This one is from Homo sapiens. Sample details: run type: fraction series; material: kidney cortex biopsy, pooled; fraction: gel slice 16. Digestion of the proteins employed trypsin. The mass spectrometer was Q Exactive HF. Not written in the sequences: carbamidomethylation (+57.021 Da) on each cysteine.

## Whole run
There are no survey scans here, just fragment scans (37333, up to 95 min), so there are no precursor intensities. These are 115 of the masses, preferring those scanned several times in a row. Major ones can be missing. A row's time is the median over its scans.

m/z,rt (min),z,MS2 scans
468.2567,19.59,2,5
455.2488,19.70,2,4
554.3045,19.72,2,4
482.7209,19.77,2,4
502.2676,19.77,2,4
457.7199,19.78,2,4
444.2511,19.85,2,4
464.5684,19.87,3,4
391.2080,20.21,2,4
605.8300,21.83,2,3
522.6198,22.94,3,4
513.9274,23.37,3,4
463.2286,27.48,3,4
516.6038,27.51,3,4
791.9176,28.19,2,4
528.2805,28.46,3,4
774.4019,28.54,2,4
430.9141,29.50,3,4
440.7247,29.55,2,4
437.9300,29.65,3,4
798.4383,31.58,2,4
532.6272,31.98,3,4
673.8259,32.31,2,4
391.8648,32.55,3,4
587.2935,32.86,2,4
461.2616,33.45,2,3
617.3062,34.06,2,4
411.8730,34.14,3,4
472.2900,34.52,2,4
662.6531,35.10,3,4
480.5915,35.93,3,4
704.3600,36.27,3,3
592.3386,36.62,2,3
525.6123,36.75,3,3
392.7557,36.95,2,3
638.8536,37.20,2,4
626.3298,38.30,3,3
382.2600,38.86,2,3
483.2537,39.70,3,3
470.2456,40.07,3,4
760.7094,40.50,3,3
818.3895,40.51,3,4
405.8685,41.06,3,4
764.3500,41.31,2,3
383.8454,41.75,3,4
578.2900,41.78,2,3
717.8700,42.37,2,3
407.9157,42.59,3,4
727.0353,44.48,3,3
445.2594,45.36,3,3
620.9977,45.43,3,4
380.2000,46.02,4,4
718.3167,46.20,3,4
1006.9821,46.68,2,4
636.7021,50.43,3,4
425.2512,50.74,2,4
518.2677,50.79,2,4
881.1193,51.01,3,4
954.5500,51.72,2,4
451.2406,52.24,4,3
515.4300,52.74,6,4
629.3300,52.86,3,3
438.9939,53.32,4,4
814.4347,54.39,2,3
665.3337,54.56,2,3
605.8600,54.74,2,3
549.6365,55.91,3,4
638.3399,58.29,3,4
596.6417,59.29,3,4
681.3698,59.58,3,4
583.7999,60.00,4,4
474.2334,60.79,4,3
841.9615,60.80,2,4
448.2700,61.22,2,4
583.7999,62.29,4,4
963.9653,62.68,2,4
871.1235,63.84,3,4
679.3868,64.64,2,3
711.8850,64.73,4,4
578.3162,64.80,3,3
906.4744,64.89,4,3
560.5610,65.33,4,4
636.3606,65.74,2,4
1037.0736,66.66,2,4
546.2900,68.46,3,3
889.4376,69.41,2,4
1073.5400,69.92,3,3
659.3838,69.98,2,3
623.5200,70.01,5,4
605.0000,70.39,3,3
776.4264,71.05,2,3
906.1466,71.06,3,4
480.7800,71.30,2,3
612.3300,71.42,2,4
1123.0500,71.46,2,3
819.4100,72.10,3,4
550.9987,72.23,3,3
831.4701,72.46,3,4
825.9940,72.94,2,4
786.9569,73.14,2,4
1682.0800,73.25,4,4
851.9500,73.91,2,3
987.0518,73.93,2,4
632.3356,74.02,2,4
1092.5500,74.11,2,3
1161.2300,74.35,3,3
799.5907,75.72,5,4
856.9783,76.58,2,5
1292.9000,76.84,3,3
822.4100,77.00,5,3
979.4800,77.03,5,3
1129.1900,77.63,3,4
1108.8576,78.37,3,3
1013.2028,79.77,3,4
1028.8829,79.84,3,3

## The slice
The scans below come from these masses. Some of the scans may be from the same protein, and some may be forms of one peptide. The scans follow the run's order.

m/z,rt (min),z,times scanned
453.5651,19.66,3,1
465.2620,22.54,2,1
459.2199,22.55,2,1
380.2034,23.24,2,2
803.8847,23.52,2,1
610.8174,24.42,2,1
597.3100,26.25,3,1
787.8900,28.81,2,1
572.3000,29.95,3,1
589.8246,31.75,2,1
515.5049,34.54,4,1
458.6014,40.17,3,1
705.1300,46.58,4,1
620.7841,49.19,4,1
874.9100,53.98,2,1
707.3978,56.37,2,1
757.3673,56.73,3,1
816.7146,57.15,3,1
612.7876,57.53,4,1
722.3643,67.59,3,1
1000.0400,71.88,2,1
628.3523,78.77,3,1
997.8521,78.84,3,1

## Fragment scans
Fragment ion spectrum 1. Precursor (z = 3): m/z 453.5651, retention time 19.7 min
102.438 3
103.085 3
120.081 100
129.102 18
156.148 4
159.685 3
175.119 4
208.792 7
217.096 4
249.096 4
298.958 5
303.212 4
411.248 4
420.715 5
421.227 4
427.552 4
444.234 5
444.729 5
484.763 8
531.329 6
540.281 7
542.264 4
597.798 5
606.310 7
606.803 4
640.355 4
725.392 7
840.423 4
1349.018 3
Interpreted peaks: 303.212 [y2] | 531.329 [y4] | 725.392 [y6] | 840.423 [y7] | 420.715 [y7 2+] | 484.763 [y8 2+] | 606.310 [y10 2+] | 606.803 [b10 2+] | 129.102 [y1-H2O] | 540.281 [y9-H2O 2+] | 597.798 [y10-NH3 2+] | 120.081 [imm. F]
Peptide: FNEKDGHVERK
Confidence: near certain
Competing matches: -
Protein: ADP-ribose pyrophosphatase, mitochondrial (NUDT9, Q9BW91)

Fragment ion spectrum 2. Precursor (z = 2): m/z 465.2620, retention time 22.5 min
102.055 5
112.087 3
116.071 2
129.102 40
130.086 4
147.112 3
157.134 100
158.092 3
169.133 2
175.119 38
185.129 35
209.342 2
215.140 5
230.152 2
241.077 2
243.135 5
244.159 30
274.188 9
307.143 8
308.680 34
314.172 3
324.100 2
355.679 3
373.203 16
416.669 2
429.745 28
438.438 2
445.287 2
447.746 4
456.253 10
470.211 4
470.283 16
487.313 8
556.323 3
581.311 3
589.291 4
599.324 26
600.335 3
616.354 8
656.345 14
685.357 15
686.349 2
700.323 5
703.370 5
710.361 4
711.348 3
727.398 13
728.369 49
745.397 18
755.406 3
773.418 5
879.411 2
Interpreted peaks: 175.119 [y1] | 274.188 [y2] | 487.313 [y4] | 244.159 [y4 2+] | 616.354 [y5] | 308.680 [y5 2+] | 745.397 [y6] | 373.203 [y6 2+] | 429.745 [y7 2+] | 185.129 [b2] | 314.172 [b3] | 656.345 [b6] | 755.406 [b7] | 158.092 [y1-NH3] | 470.283 [y4-NH3] | 599.324 [y5-NH3] | 728.369 [y6-NH3] | 157.134 [a2] | 456.253 [precursor-H2O 2+] | 215.140 [int. LE-CO] | 243.135 [int. LE] | 102.055 [imm. E] | 112.087 [imm. R-NH3]
Peptide: ALEEGRVR
Confidence: very likely
Competing matches: -
Protein: Branched-chain-amino-acid aminotransferase, mitochondrial (BCAT2, O15382)

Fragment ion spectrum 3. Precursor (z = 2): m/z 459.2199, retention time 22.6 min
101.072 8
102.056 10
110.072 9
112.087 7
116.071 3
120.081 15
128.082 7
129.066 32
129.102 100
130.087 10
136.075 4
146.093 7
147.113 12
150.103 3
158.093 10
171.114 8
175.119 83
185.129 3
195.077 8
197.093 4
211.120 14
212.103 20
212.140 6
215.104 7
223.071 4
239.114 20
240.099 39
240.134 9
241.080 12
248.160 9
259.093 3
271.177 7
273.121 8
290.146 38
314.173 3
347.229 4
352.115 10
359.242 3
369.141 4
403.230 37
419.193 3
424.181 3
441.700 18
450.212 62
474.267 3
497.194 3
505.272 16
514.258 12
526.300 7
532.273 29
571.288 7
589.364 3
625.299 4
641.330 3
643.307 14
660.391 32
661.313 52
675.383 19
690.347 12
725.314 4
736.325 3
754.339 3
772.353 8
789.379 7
Interpreted peaks: 175.119 [y1] | 290.146 [y2] | 403.230 [y3] | 532.273 [y4] | 661.313 [y5] | 789.379 [y6] | 158.093 [y1-NH3] | 273.121 [y2-NH3] | 514.258 [y4-H2O] | 643.307 [y5-H2O] | 772.353 [y6-NH3] | 239.114 [b2-H2O] | 240.099 [b2-NH3] | 369.141 [b3-NH3] | 497.194 [b4-H2O] | 725.314 [b6-H2O] | 101.072 [a1] | 450.212 [precursor-H2O 2+] | 241.080 [int. EE-H2O] | 259.093 [int. EE] | 102.056 [imm. E] | 112.087 [imm. R-NH3]
Peptide: QQEELDR
Confidence: near certain
Competing matches: -
Protein: Secretory carrier-associated membrane protein 2 (SCAMP2, O15127)

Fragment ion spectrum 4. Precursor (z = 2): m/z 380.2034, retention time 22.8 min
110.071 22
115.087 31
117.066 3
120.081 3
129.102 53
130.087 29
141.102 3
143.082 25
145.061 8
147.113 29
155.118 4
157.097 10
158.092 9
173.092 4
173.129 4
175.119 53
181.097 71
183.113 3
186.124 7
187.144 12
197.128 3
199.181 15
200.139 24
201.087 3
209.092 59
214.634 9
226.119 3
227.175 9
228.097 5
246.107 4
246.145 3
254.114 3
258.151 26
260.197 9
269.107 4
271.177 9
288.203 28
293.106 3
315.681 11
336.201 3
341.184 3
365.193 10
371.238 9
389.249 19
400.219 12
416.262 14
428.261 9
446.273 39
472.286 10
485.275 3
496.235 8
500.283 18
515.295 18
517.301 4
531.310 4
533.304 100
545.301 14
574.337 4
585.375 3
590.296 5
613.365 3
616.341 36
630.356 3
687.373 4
Interpreted peaks: 175.119 [y1] | 288.203 [y2] | 389.249 [y3] | 446.273 [y4] | 533.304 [y5] | 630.356 [y6] | 315.681 [y6 2+] | 158.092 [y1-NH3] | 271.177 [y2-NH3] | 371.238 [y3-H2O] | 428.261 [y4-H2O] | 214.634 [y4-H2O 2+] | 515.295 [y5-H2O] | 258.151 [y5-H2O 2+] | 209.092 [b2-H2O] | 117.066 [int. SG-CO] | 145.061 [int. SG] | 228.097 [int. SGT-H2O] | 246.107 [int. SGT]
Peptide: EPSGTLR
Confidence: near certain
Competing matches: -
Protein: Small ribosomal subunit protein mS22 (MRPS22, P82650)

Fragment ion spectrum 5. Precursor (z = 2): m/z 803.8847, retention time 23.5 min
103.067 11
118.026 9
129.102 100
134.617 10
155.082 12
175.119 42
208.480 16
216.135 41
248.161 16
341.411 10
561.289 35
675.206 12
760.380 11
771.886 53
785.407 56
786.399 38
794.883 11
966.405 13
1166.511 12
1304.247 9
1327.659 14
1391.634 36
Interpreted peaks: 248.161 [y2] | 561.289 [y5] | 966.405 [y8] | 1166.511 [y10] | 1391.634 [y13] | 760.380 [y14 2+] | 216.135 [b2] | 129.102 [y1-H2O] | 771.886 [precursor-CH4SO 2+] | 794.883 [precursor-H2O 2+]
Peptide: SKGPATVEEM(ox)PSETK
Confidence: very likely
Competing matches: -
Protein: PDZ domain-containing protein GIPC2 (GIPC2, Q8TF65)

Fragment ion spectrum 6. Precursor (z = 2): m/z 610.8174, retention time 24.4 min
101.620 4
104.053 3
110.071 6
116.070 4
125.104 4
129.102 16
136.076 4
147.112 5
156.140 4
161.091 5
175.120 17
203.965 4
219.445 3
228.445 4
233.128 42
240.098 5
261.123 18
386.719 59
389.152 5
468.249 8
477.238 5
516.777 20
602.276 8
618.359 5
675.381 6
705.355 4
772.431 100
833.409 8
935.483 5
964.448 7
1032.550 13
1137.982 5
Interpreted peaks: 175.120 [y1] | 618.359 [y5] | 675.381 [y6] | 772.431 [y7] | 386.719 [y7 2+] | 935.483 [y8] | 468.249 [y8 2+] | 1032.550 [y9] | 516.777 [y9 2+] | 161.091 [a2] | 233.128 [int. PY-CO] | 261.123 [int. PY] | 136.076 [imm. Y]
Peptide: TSPYPGSKVER
Confidence: near certain
Competing matches: -
Protein: ADP-ribose pyrophosphatase, mitochondrial (NUDT9, Q9BW91)
Another precursor seems to contribute: QEMQEVQSSR/2 at m/z 611.28, with 477.238 [y4] | 705.355 [y6] | 833.409 [y7] | 964.448 [y8]

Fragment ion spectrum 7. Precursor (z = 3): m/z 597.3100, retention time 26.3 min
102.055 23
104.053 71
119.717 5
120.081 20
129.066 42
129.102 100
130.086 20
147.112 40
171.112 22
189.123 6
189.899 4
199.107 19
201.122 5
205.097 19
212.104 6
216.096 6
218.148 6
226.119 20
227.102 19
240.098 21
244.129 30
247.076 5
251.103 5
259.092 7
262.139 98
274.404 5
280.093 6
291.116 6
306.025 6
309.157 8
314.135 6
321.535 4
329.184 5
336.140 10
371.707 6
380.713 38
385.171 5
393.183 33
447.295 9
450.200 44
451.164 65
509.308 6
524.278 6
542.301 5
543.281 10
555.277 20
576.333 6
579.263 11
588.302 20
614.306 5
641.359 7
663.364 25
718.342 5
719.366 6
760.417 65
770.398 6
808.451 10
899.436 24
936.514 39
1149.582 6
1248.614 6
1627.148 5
Interpreted peaks: 147.112 [y1] | 218.148 [y2] | 447.295 [y4] | 576.333 [y5] | 663.364 [y6] | 760.417 [y7] | 380.713 [y7 2+] | 1248.614 [y11] | 542.301 [b6] | 641.359 [b7] | 770.398 [b8] | 899.436 [b9] | 129.102 [y1-H2O] | 130.086 [y1-NH3] | 201.122 [y2-NH3] | 371.707 [y7-H2O 2+] | 199.107 [b2-NH3] | 524.278 [b6-H2O] | 555.277 [b11-H2O 2+] | 226.119 [int. GPA] | 314.135 [int. PSE] | 102.055 [imm. E] | 104.053 [imm. M]
Peptide: SKGPATVEEMPSETKAK
Confidence: very likely
Competing matches: -
Protein: PDZ domain-containing protein GIPC2 (GIPC2, Q8TF65)

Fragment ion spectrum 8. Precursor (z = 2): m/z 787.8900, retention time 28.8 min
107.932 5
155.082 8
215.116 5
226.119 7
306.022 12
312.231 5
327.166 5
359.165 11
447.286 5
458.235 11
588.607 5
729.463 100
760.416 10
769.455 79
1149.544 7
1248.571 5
Relative to scan 7, this peptide measures about 215.14 Da lighter. Recurring here: that scan's y4 and y7. Moved by the same mass: that scan's b6 to 327.166 (b4 here).
Interpreted peaks: 447.286 [y4] | 760.416 [y7] | 1149.544 [y10] | 155.082 [b2] | 226.119 [b3] | 327.166 [b4]
Peptide: GPATVEEMPSETKAK
Confidence: very likely
Competing matches: -
Protein: PDZ domain-containing protein GIPC2 (GIPC2, Q8TF65)

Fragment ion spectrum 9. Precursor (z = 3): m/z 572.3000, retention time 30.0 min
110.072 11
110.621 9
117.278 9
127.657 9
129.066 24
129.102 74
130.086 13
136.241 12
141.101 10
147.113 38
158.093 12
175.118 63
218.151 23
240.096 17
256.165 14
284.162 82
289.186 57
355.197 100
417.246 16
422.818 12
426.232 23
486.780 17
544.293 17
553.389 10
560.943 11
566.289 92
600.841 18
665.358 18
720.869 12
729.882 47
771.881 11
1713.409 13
Interpreted peaks: 175.118 [y1] | 417.246 [y3] | 486.780 [y8 2+] | 544.293 [y9 2+] | 600.841 [y10 2+] | 665.358 [y11 2+] | 729.882 [y12 2+] | 158.093 [y1-NH3] | 720.869 [y12-H2O 2+] | 240.096 [b2-NH3] | 566.289 [precursor-H2O 3+]
Peptide: QQEELDRKAAELER
Confidence: very likely
Competing matches: -
Protein: Secretory carrier-associated membrane protein 2 (SCAMP2, O15127)

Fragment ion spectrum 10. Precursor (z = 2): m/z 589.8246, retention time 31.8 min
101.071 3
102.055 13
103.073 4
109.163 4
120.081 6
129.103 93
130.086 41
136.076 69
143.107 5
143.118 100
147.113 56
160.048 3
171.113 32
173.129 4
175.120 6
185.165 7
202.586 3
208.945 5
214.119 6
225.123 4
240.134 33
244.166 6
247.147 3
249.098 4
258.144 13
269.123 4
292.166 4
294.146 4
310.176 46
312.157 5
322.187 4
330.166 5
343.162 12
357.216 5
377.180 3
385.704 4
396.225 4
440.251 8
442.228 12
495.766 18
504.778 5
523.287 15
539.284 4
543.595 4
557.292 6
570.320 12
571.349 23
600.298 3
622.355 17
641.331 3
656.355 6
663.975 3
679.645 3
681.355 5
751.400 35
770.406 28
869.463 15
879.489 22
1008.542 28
Interpreted peaks: 147.113 [y1] | 310.176 [y2] | 523.287 [y4] | 622.355 [y5] | 751.400 [y6] | 879.489 [y7] | 440.251 [y7 2+] | 1008.542 [y8] | 504.778 [y8 2+] | 171.113 [b2] | 557.292 [b5] | 656.355 [b6] | 770.406 [b7] | 385.704 [b7 2+] | 869.463 [b8] | 129.103 [y1-H2O] | 130.086 [y1-NH3] | 292.166 [y2-H2O] | 495.766 [y8-H2O 2+] | 539.284 [b5-H2O] | 143.118 [a2] | 214.119 [int. VN] | 240.134 [int. EK-H2O] | 258.144 [int. EK] | 343.162 [int. EVN] | 357.216 [int. KEV] | 377.180 [int. NVY] | 442.228 [int. EVNV] | 102.055 [imm. E] | 136.076 [imm. Y]
Peptide: GIEKEVNVYK
Confidence: near certain
Competing matches: -
Protein: PDZ domain-containing protein GIPC2 (GIPC2, Q8TF65)

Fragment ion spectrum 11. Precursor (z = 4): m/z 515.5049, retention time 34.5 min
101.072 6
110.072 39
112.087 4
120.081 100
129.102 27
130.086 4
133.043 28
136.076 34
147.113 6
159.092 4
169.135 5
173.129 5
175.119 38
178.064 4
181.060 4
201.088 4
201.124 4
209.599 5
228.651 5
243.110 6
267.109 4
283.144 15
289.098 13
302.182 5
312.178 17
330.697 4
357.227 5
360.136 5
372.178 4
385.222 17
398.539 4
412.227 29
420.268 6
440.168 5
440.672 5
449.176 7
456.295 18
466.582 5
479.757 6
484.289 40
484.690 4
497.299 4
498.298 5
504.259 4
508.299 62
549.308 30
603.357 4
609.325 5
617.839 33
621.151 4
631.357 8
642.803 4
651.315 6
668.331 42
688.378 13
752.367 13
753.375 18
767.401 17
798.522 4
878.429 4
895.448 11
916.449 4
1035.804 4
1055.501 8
Interpreted peaks: 175.119 [y1] | 312.178 [y2] | 508.299 [y4] | 668.331 [y5] | 767.401 [y6] | 895.448 [y7] | 642.803 [y11 2+] | 385.222 [b3] | 484.289 [b4] | 631.357 [b5] | 688.378 [b6] | 878.429 [y7-NH3] | 120.081 [b2-NH3 2+] | 916.449 [b9-NH3] | 357.227 [a3] | 456.295 [a4] | 289.098 [int. CQ] | 360.136 [int. ACQ] | 101.072 [imm. Q] | 110.072 [imm. H] | 112.087 [imm. R-NH3] | 133.043 [imm. C(cam)]
Peptide: VREVFGSGTACQVCPVHR
Confidence: near certain
Competing matches: -
Protein: Branched-chain-amino-acid aminotransferase, mitochondrial (BCAT2, O15382)

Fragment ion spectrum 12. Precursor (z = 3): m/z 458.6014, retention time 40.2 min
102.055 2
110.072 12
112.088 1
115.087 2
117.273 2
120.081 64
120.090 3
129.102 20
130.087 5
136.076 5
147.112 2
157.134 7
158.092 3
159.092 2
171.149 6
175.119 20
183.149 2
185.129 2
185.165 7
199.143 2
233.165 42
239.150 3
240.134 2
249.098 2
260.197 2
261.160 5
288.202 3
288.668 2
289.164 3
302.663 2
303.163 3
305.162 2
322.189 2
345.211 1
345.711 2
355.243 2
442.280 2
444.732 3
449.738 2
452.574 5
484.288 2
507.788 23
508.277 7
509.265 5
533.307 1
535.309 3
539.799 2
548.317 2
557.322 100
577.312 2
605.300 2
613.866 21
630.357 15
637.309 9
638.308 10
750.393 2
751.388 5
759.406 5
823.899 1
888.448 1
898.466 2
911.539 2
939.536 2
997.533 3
Against scan 4, this peptide measures about 614.39 Da heavier. Recurring here: that scan's y1, y2, y5 and y6.
Interpreted peaks: 175.119 [y1] | 288.202 [y2] | 533.307 [y5] | 630.357 [y6] | 759.406 [y7] | 507.788 [y9 2+] | 557.322 [y10 2+] | 613.866 [y11 2+] | 261.160 [b2] | 158.092 [y1-NH3] | 898.466 [y8-NH3] | 449.738 [y8-NH3 2+] | 548.317 [y10-H2O 2+] | 233.165 [a2] | 171.149 [int. VV-CO] | 199.143 [int. VV] | 355.243 [int. VVR] | 484.288 [int. VVRE] | 102.055 [imm. E] | 112.088 [imm. R-NH3] | 120.081 [imm. F]
Peptide: FIVVREPSGTLR
Confidence: near certain
Competing matches: -
Protein: Small ribosomal subunit protein mS22 (MRPS22, P82650)

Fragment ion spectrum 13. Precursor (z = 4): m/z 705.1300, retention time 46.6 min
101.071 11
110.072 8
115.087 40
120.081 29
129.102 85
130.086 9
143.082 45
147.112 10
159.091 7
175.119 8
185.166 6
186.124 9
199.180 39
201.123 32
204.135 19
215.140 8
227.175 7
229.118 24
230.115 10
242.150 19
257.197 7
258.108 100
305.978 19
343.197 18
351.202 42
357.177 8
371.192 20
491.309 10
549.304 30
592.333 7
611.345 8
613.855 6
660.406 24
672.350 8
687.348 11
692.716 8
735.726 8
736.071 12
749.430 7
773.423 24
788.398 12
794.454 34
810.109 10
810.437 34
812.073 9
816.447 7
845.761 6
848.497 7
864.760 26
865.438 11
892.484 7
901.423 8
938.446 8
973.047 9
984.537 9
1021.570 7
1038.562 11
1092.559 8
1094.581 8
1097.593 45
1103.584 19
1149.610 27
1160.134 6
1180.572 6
Interpreted peaks: 147.112 [y1] | 204.135 [y2] | 351.202 [y3] | 660.406 [y6] | 1097.593 [y11] | 549.304 [y11 2+] | 794.454 [y15 2+] | 1103.584 [y20 2+] | 736.071 [y20 3+] | 1160.134 [y21 2+] | 816.447 [y22 3+] | 892.484 [y24 3+] | 143.082 [b2] | 258.108 [b3] | 371.192 [b4] | 129.102 [y1-H2O] | 130.086 [y1-NH3] | 186.124 [y2-H2O] | 1094.581 [y20-H2O 2+] | 788.398 [b14-NH3 2+] | 115.087 [a2] | 230.115 [a3] | 343.197 [a4] | 201.123 [int. DL-CO] | 229.118 [int. DL] | 242.150 [int. LQ] | 257.197 [int. KK] | 357.177 [int. DLQ] | 491.309 [int. KPHK] | 101.071 [imm. Q] | 110.072 [imm. H] | 120.081 [imm. F]
Peptide: AADLQLEMTQ(deam)KPHKKPGPGEPLVFGK
Confidence: toss-up
Competing matches: AADLQLEMTQKPHKKPGPGEPLVFGK as its M+1 isotope, long shot; AADLQ(deam)LEMTQKPHKKPGPGEPLVFGK, long shot
Protein: Branched-chain-amino-acid aminotransferase, mitochondrial (BCAT2, O15382), if the peptide is right

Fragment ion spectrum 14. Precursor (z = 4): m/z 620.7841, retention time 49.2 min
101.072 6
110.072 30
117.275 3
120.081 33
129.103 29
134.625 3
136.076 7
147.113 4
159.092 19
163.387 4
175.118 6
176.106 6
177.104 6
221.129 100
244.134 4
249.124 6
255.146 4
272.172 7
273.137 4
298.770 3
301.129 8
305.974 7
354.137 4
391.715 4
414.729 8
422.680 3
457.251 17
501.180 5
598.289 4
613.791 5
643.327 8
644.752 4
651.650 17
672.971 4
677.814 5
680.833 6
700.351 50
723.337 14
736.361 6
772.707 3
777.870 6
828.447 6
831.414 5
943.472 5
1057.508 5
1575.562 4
Interpreted peaks: 175.118 [y1] | 272.172 [y2] | 457.251 [y4] | 643.327 [y5] | 700.351 [y6] | 828.447 [y7] | 414.729 [y7 2+] | 943.472 [y8] | 1057.508 [y9] | 736.361 [y12 2+] | 249.124 [b2] | 255.146 [y2-NH3] | 613.791 [y10-NH3 2+] | 677.814 [y11-H2O 2+] | 422.680 [b7-H2O 2+] | 221.129 [a2] | 273.137 [int. WN-CO] | 301.129 [int. WN] | 354.137 [int. TDH] | 101.072 [imm. Q] | 110.072 [imm. H] | 120.081 [imm. F] | 159.092 [imm. W]
Peptide: TFTDHM(ox)LM(ox)VEWNDKGWGQPR
Confidence: near certain
Competing matches: -
Protein: Branched-chain-amino-acid aminotransferase, mitochondrial (BCAT2, O15382)

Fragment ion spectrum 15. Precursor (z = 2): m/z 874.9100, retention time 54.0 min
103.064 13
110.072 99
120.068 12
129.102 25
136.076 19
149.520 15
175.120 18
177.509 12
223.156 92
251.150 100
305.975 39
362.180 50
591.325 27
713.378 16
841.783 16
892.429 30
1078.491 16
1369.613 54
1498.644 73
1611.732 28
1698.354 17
Interpreted peaks: 175.120 [y1] | 591.325 [y5] | 892.429 [y7] | 1078.491 [y9] | 1369.613 [y12] | 1498.644 [y13] | 1611.732 [y14] | 251.150 [b2] | 362.180 [b3-H2O] | 223.156 [a2] | 110.072 [imm. H] | 136.076 [imm. Y]
Peptide: HLEGAYADWDVVMSR
Confidence: near certain
Competing matches: -
Protein: Gamma-butyrobetaine dioxygenase (BBOX1, O75936)

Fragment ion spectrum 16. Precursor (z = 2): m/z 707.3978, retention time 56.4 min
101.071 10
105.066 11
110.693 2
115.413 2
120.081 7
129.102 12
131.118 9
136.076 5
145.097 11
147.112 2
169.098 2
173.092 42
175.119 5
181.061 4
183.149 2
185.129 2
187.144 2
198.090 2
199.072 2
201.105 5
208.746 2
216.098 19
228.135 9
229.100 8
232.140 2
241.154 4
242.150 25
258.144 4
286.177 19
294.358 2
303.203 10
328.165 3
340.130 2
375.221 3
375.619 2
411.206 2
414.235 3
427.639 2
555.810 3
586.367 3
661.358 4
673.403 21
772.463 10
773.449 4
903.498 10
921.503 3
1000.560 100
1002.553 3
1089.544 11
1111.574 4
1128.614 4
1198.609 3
Interpreted peaks: 175.119 [y1] | 586.367 [y5] | 673.403 [y6] | 772.463 [y7] | 903.498 [y8] | 1000.560 [y9] | 1128.614 [y10] | 173.092 [b2] | 286.177 [b3] | 414.235 [b4] | 555.810 [y10-H2O 2+] | 145.097 [a2] | 185.129 [int. AL] | 201.105 [int. PM-CO] | 228.135 [int. LN] | 229.100 [int. PM] | 242.150 [int. LQ] | 258.144 [int. VSA] | 101.071 [imm. Q]
Peptide: TALQPMVSALNIR
Confidence: near certain
Competing matches: -
Protein: Uromodulin (UMOD, P07911)

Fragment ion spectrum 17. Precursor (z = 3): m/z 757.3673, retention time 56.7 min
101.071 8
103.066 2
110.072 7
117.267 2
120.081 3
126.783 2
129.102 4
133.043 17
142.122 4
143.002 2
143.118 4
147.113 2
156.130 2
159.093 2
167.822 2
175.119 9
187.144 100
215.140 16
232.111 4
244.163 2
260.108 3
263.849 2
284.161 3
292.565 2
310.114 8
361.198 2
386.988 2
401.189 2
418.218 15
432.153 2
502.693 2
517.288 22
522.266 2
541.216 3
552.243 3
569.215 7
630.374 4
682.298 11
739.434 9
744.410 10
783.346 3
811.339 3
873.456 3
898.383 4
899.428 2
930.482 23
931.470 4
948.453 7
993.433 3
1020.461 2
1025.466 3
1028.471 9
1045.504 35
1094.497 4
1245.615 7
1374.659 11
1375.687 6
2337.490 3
Interpreted peaks: 175.119 [y1] | 361.198 [y2] | 418.218 [y3] | 517.288 [y4] | 630.374 [y5] | 744.410 [y6] | 873.456 [y7] | 930.482 [y8] | 1045.504 [y9] | 1245.615 [y11] | 1374.659 [y12] | 948.453 [y17 2+] | 1028.471 [y18 2+] | 215.140 [b2] | 783.346 [b7] | 1025.466 [b9] | 401.189 [y3-NH3] | 1094.497 [b10-H2O] | 187.144 [a2] | 232.111 [int. CV-CO] | 260.108 [int. CV] | 310.114 [int. GDH] | 432.153 [int. CVGD] | 110.072 [imm. H] | 133.043 [imm. C(cam)] | 159.093 [imm. W]
Peptide: TICVGDHIESIN(deam)GENIVGWR
Confidence: near certain
Competing matches: -
Protein: PDZ domain-containing protein GIPC2 (GIPC2, Q8TF65)

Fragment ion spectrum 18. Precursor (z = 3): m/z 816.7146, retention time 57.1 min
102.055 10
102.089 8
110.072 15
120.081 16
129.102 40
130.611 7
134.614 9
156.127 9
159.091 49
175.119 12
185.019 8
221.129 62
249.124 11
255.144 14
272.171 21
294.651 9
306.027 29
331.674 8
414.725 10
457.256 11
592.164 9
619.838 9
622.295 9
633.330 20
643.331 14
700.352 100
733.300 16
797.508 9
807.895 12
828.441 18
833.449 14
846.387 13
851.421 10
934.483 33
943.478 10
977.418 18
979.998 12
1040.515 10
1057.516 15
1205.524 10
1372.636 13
Compared with scan 14, the neutral mass is about 31.99 Da lighter. The peaks in common include scan 14's y2, y4, y5, y6, y7, y7 2+, y8 and y9.
Interpreted peaks: 175.119 [y1] | 272.171 [y2] | 457.256 [y4] | 643.331 [y5] | 700.352 [y6] | 828.441 [y7] | 414.725 [y7 2+] | 943.478 [y8] | 1057.516 [y9] | 622.295 [y10 2+] | 1372.636 [y11] | 249.124 [b2] | 733.300 [b6] | 846.387 [b7] | 977.418 [b8] | 1205.524 [b10] | 255.144 [y2-NH3] | 221.129 [a2] | 102.055 [imm. E] | 110.072 [imm. H] | 120.081 [imm. F] | 159.091 [imm. W]
Peptide: TFTDHMLMVEWNDKGWGQPR
Confidence: near certain
Competing matches: -
Protein: Branched-chain-amino-acid aminotransferase, mitochondrial (BCAT2, O15382)

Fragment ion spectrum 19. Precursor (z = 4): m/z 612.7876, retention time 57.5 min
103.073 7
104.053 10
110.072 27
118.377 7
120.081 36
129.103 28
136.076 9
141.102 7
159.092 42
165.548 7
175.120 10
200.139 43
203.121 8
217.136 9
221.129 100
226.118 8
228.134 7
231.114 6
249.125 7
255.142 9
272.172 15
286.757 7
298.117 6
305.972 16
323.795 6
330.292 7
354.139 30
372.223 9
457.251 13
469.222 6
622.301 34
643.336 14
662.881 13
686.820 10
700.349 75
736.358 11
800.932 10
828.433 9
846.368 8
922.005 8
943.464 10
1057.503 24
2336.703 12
The same neutral mass as scan 18, at another charge and at about the same time. Recurring here: scan 18's y2, y4, y5, y6, y7, y8, y9 and y10 2+.
Interpreted peaks: 175.120 [y1] | 272.172 [y2] | 457.251 [y4] | 643.336 [y5] | 700.349 [y6] | 828.433 [y7] | 943.464 [y8] | 1057.503 [y9] | 622.301 [y10 2+] | 686.820 [y11 2+] | 736.358 [y12 2+] | 249.125 [b2] | 846.368 [b7] | 255.142 [y2-NH3] | 231.114 [b2-H2O] | 221.129 [a2] | 226.118 [int. QP] | 354.139 [int. TDH] | 469.222 [int. WGQP] | 104.053 [imm. M] | 110.072 [imm. H] | 120.081 [imm. F] | 159.092 [imm. W]
Peptide: TFTDHMLMVEWNDKGWGQPR
Confidence: near certain
Competing matches: -
Protein: Branched-chain-amino-acid aminotransferase, mitochondrial (BCAT2, O15382)

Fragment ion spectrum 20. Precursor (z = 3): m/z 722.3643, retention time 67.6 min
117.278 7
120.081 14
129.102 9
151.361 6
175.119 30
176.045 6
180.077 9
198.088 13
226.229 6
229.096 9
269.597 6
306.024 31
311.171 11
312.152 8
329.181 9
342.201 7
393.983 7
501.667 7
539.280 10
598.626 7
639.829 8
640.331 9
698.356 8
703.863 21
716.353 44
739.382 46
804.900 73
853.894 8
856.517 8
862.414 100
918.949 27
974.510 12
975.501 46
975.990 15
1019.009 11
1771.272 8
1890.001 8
Interpreted peaks: 175.119 [y1] | 639.829 [y10 2+] | 703.863 [y11 2+] | 739.382 [y12 2+] | 804.900 [y13 2+] | 862.414 [y14 2+] | 918.949 [y15 2+] | 975.501 [y16 2+] | 1019.009 [y17 2+] | 329.181 [b3] | 974.510 [y8-NH3] | 853.894 [y14-NH3 2+] | 198.088 [b2-H2O] | 311.171 [b3-H2O] | 312.152 [b3-NH3] | 539.280 [b5-H2O] | 716.353 [precursor-H2O 3+] | 342.201 [int. LLD] | 120.081 [imm. F] | 640.331 [y10 2+ M+1]
Peptide: QSLLDMAQTWGEFRVVER
Confidence: near certain
Competing matches: -
Protein: Branched-chain-amino-acid aminotransferase, mitochondrial (BCAT2, O15382)

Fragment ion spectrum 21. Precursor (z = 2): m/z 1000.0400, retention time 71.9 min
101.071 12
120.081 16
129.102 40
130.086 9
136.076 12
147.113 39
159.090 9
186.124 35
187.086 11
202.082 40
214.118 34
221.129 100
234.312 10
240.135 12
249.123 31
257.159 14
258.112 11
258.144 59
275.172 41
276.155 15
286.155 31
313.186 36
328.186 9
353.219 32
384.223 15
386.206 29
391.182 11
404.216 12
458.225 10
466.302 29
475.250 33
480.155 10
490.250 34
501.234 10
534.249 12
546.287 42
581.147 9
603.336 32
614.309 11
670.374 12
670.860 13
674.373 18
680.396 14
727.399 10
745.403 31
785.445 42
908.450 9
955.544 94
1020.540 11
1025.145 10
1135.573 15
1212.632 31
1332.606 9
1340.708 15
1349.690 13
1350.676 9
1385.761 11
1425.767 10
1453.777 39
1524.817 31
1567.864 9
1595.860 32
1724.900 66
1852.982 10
Interpreted peaks: 147.113 [y1] | 275.172 [y2] | 404.216 [y3] | 475.250 [y4] | 546.287 [y5] | 1385.761 [y12] | 785.445 [y14 2+] | 202.082 [b2] | 501.234 [b5] | 614.309 [b6] | 727.399 [b7] | 1340.708 [b12] | 670.860 [b12 2+] | 1453.777 [b13] | 1524.817 [b14] | 1595.860 [b15] | 1724.900 [b16] | 1852.982 [b17] | 129.102 [y1-H2O] | 130.086 [y1-NH3] | 257.159 [y2-H2O] | 258.144 [y2-NH3] | 386.206 [y3-H2O] | 458.225 [y4-NH3] | 313.186 [int. QIA] | 384.223 [int. QIAA] | 101.071 [imm. Q]
Peptide: SNIDALLSRLEQIAAEQK
Confidence: very likely
Competing matches: -
Protein: RNA-binding protein Raly (RALY, Q9UKM9)

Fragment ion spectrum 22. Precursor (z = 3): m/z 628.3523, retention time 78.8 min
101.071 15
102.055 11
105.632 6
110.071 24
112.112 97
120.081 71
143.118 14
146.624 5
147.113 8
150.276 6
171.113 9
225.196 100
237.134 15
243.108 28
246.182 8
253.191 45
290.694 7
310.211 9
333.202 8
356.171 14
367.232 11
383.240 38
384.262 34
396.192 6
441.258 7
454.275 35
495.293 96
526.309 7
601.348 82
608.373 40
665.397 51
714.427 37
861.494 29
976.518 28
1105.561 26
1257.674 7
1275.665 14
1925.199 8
Interpreted peaks: 147.113 [y1] | 246.182 [y2] | 383.240 [y3] | 454.275 [y4] | 601.348 [y5] | 714.427 [y6] | 861.494 [y7] | 976.518 [y8] | 1105.561 [y9] | 1275.665 [y11] | 253.191 [b2] | 310.211 [b3] | 367.232 [b4] | 495.293 [b5] | 608.373 [b6] | 665.397 [b7] | 1257.674 [y11-H2O] | 112.112 [a1] | 225.196 [a2] | 143.118 [int. LG-CO] | 171.113 [int. LG] | 237.134 [int. HV] | 243.108 [int. GGQ] | 356.171 [int. FAH] | 101.071 [imm. Q] | 102.055 [imm. E] | 110.071 [imm. H] | 120.081 [imm. F]
Peptide: (+26)-LLGGQIGLEDFIFAHVK
Confidence: toss-up
Competing matches: (+26)-LLGGQLGLEDFIFAHVK, toss-up
Protein: PDZ domain-containing protein GIPC2 (GIPC2, Q8TF65) (or a close relative)

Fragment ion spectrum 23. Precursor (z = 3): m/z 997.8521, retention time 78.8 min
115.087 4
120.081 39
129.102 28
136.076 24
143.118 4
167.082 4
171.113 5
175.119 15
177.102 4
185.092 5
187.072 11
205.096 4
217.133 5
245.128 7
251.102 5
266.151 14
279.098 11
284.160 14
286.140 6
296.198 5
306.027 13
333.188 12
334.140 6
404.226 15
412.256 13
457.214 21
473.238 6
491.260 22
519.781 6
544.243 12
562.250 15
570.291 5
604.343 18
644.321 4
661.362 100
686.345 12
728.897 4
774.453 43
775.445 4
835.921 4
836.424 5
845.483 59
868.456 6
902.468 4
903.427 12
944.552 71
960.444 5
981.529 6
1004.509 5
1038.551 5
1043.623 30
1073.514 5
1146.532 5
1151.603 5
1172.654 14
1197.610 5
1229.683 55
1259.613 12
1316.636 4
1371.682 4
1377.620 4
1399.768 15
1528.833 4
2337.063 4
Interpreted peaks: 175.119 [y1] | 333.188 [y3] | 404.226 [y4] | 491.260 [y5] | 604.343 [y6] | 661.362 [y7] | 774.453 [y8] | 845.483 [y9] | 944.552 [y10] | 1043.623 [y11] | 1172.654 [y12] | 1229.683 [y13] | 1399.768 [y15] | 1528.833 [y16] | 1151.603 [y23 2+] | 279.098 [b2] | 562.250 [b5] | 1146.532 [b10] | 1259.613 [b11] | 1316.636 [b12] | 473.238 [y5-H2O] | 544.243 [b5-H2O] | 251.102 [a2] | 143.118 [int. IG-CO] | 167.082 [int. PS-H2O] | 171.113 [int. IG] | 177.102 [int. GF-CO] | 185.092 [int. PS] | 187.072 [int. EG] | 205.096 [int. GF] | 217.133 [int. PF-CO] | 245.128 [int. PF] | 266.151 [int. PSV-H2O] | 284.160 [int. PSV] | 286.140 [int. DIG] | 334.140 [int. GFE] | 412.256 [int. PSVK] | 570.291 [int. PPFDI] | 120.081 [imm. F] | 136.076 [imm. Y]
Peptide: YDPSVKPPFDIGFEGIGEVVALGLSASAR
Confidence: near certain
Competing matches: -
Protein: Prostaglandin reductase 3 (PTGR3, Q8N4Q0)

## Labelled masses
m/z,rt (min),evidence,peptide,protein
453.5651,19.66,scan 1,FNEKDGHVERK,NUDT9
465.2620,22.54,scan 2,ALEEGRVR,BCAT2
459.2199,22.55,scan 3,QQEELDR,SCAMP2
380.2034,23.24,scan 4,EPSGTLR,MRPS22
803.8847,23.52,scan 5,SKGPATVEEM(ox)PSETK,GIPC2
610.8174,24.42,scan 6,TSPYPGSKVER,NUDT9
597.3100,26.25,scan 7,SKGPATVEEMPSETKAK,GIPC2
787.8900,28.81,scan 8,GPATVEEMPSETKAK,GIPC2
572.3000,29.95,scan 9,QQEELDRKAAELER,SCAMP2
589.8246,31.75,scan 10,GIEKEVNVYK,GIPC2
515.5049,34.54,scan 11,VREVFGSGTACQVCPVHR,BCAT2
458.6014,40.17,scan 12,FIVVREPSGTLR,MRPS22
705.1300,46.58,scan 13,AADLQLEMTQ(deam)KPHKKPGPGEPLVFGK (only a guess),"BCAT2, if the peptide is right"
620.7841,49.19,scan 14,TFTDHM(ox)LM(ox)VEWNDKGWGQPR,BCAT2
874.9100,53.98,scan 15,HLEGAYADWDVVMSR,BBOX1
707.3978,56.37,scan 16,TALQPMVSALNIR,UMOD
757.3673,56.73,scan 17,TICVGDHIESIN(deam)GENIVGWR,GIPC2
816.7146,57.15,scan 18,TFTDHMLMVEWNDKGWGQPR,BCAT2
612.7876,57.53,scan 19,TFTDHMLMVEWNDKGWGQPR,BCAT2
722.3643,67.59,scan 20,QSLLDMAQTWGEFRVVER,BCAT2
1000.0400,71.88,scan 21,SNIDALLSRLEQIAAEQK,RALY
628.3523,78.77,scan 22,(+26)-LLGGQIGLEDFIFAHVK (I or L uncertain),GIPC2 (or a close relative)
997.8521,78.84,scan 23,YDPSVKPPFDIGFEGIGEVVALGLSASAR,PTGR3

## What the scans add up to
- Scans 1 and 6: 2 peptides of ADP-ribose pyrophosphatase, mitochondrial (NUDT9, Q9BW91). These scans cover residues 67-77 and 124-134 of its 350 residues.
- Scans 2, 11, 14, 18, 19 and 20: 4 peptides of Branched-chain-amino-acid aminotransferase, mitochondrial (BCAT2, O15382). These scans cover residues 60-79, 299-316 and 326-349 of its 392 residues. Scan 13 may belong here too.
- Scans 3 and 9: 2 peptides of Secretory carrier-associated membrane protein 2 (SCAMP2, O15127). These scans cover residues 88-101 of its 329 residues.
- Scans 4 and 12: 2 peptides of Small ribosomal subunit protein mS22 (MRPS22, P82650). These scans cover residues 171-182 of its 360 residues.
- Scans 5, 7, 8, 10, 17 and 22: 6 peptides of PDZ domain-containing protein GIPC2 (GIPC2, Q8TF65). These scans cover residues 96-122, 155-174 and 229-245 of its 315 residues. 1 of the peptides could also come from a close relative.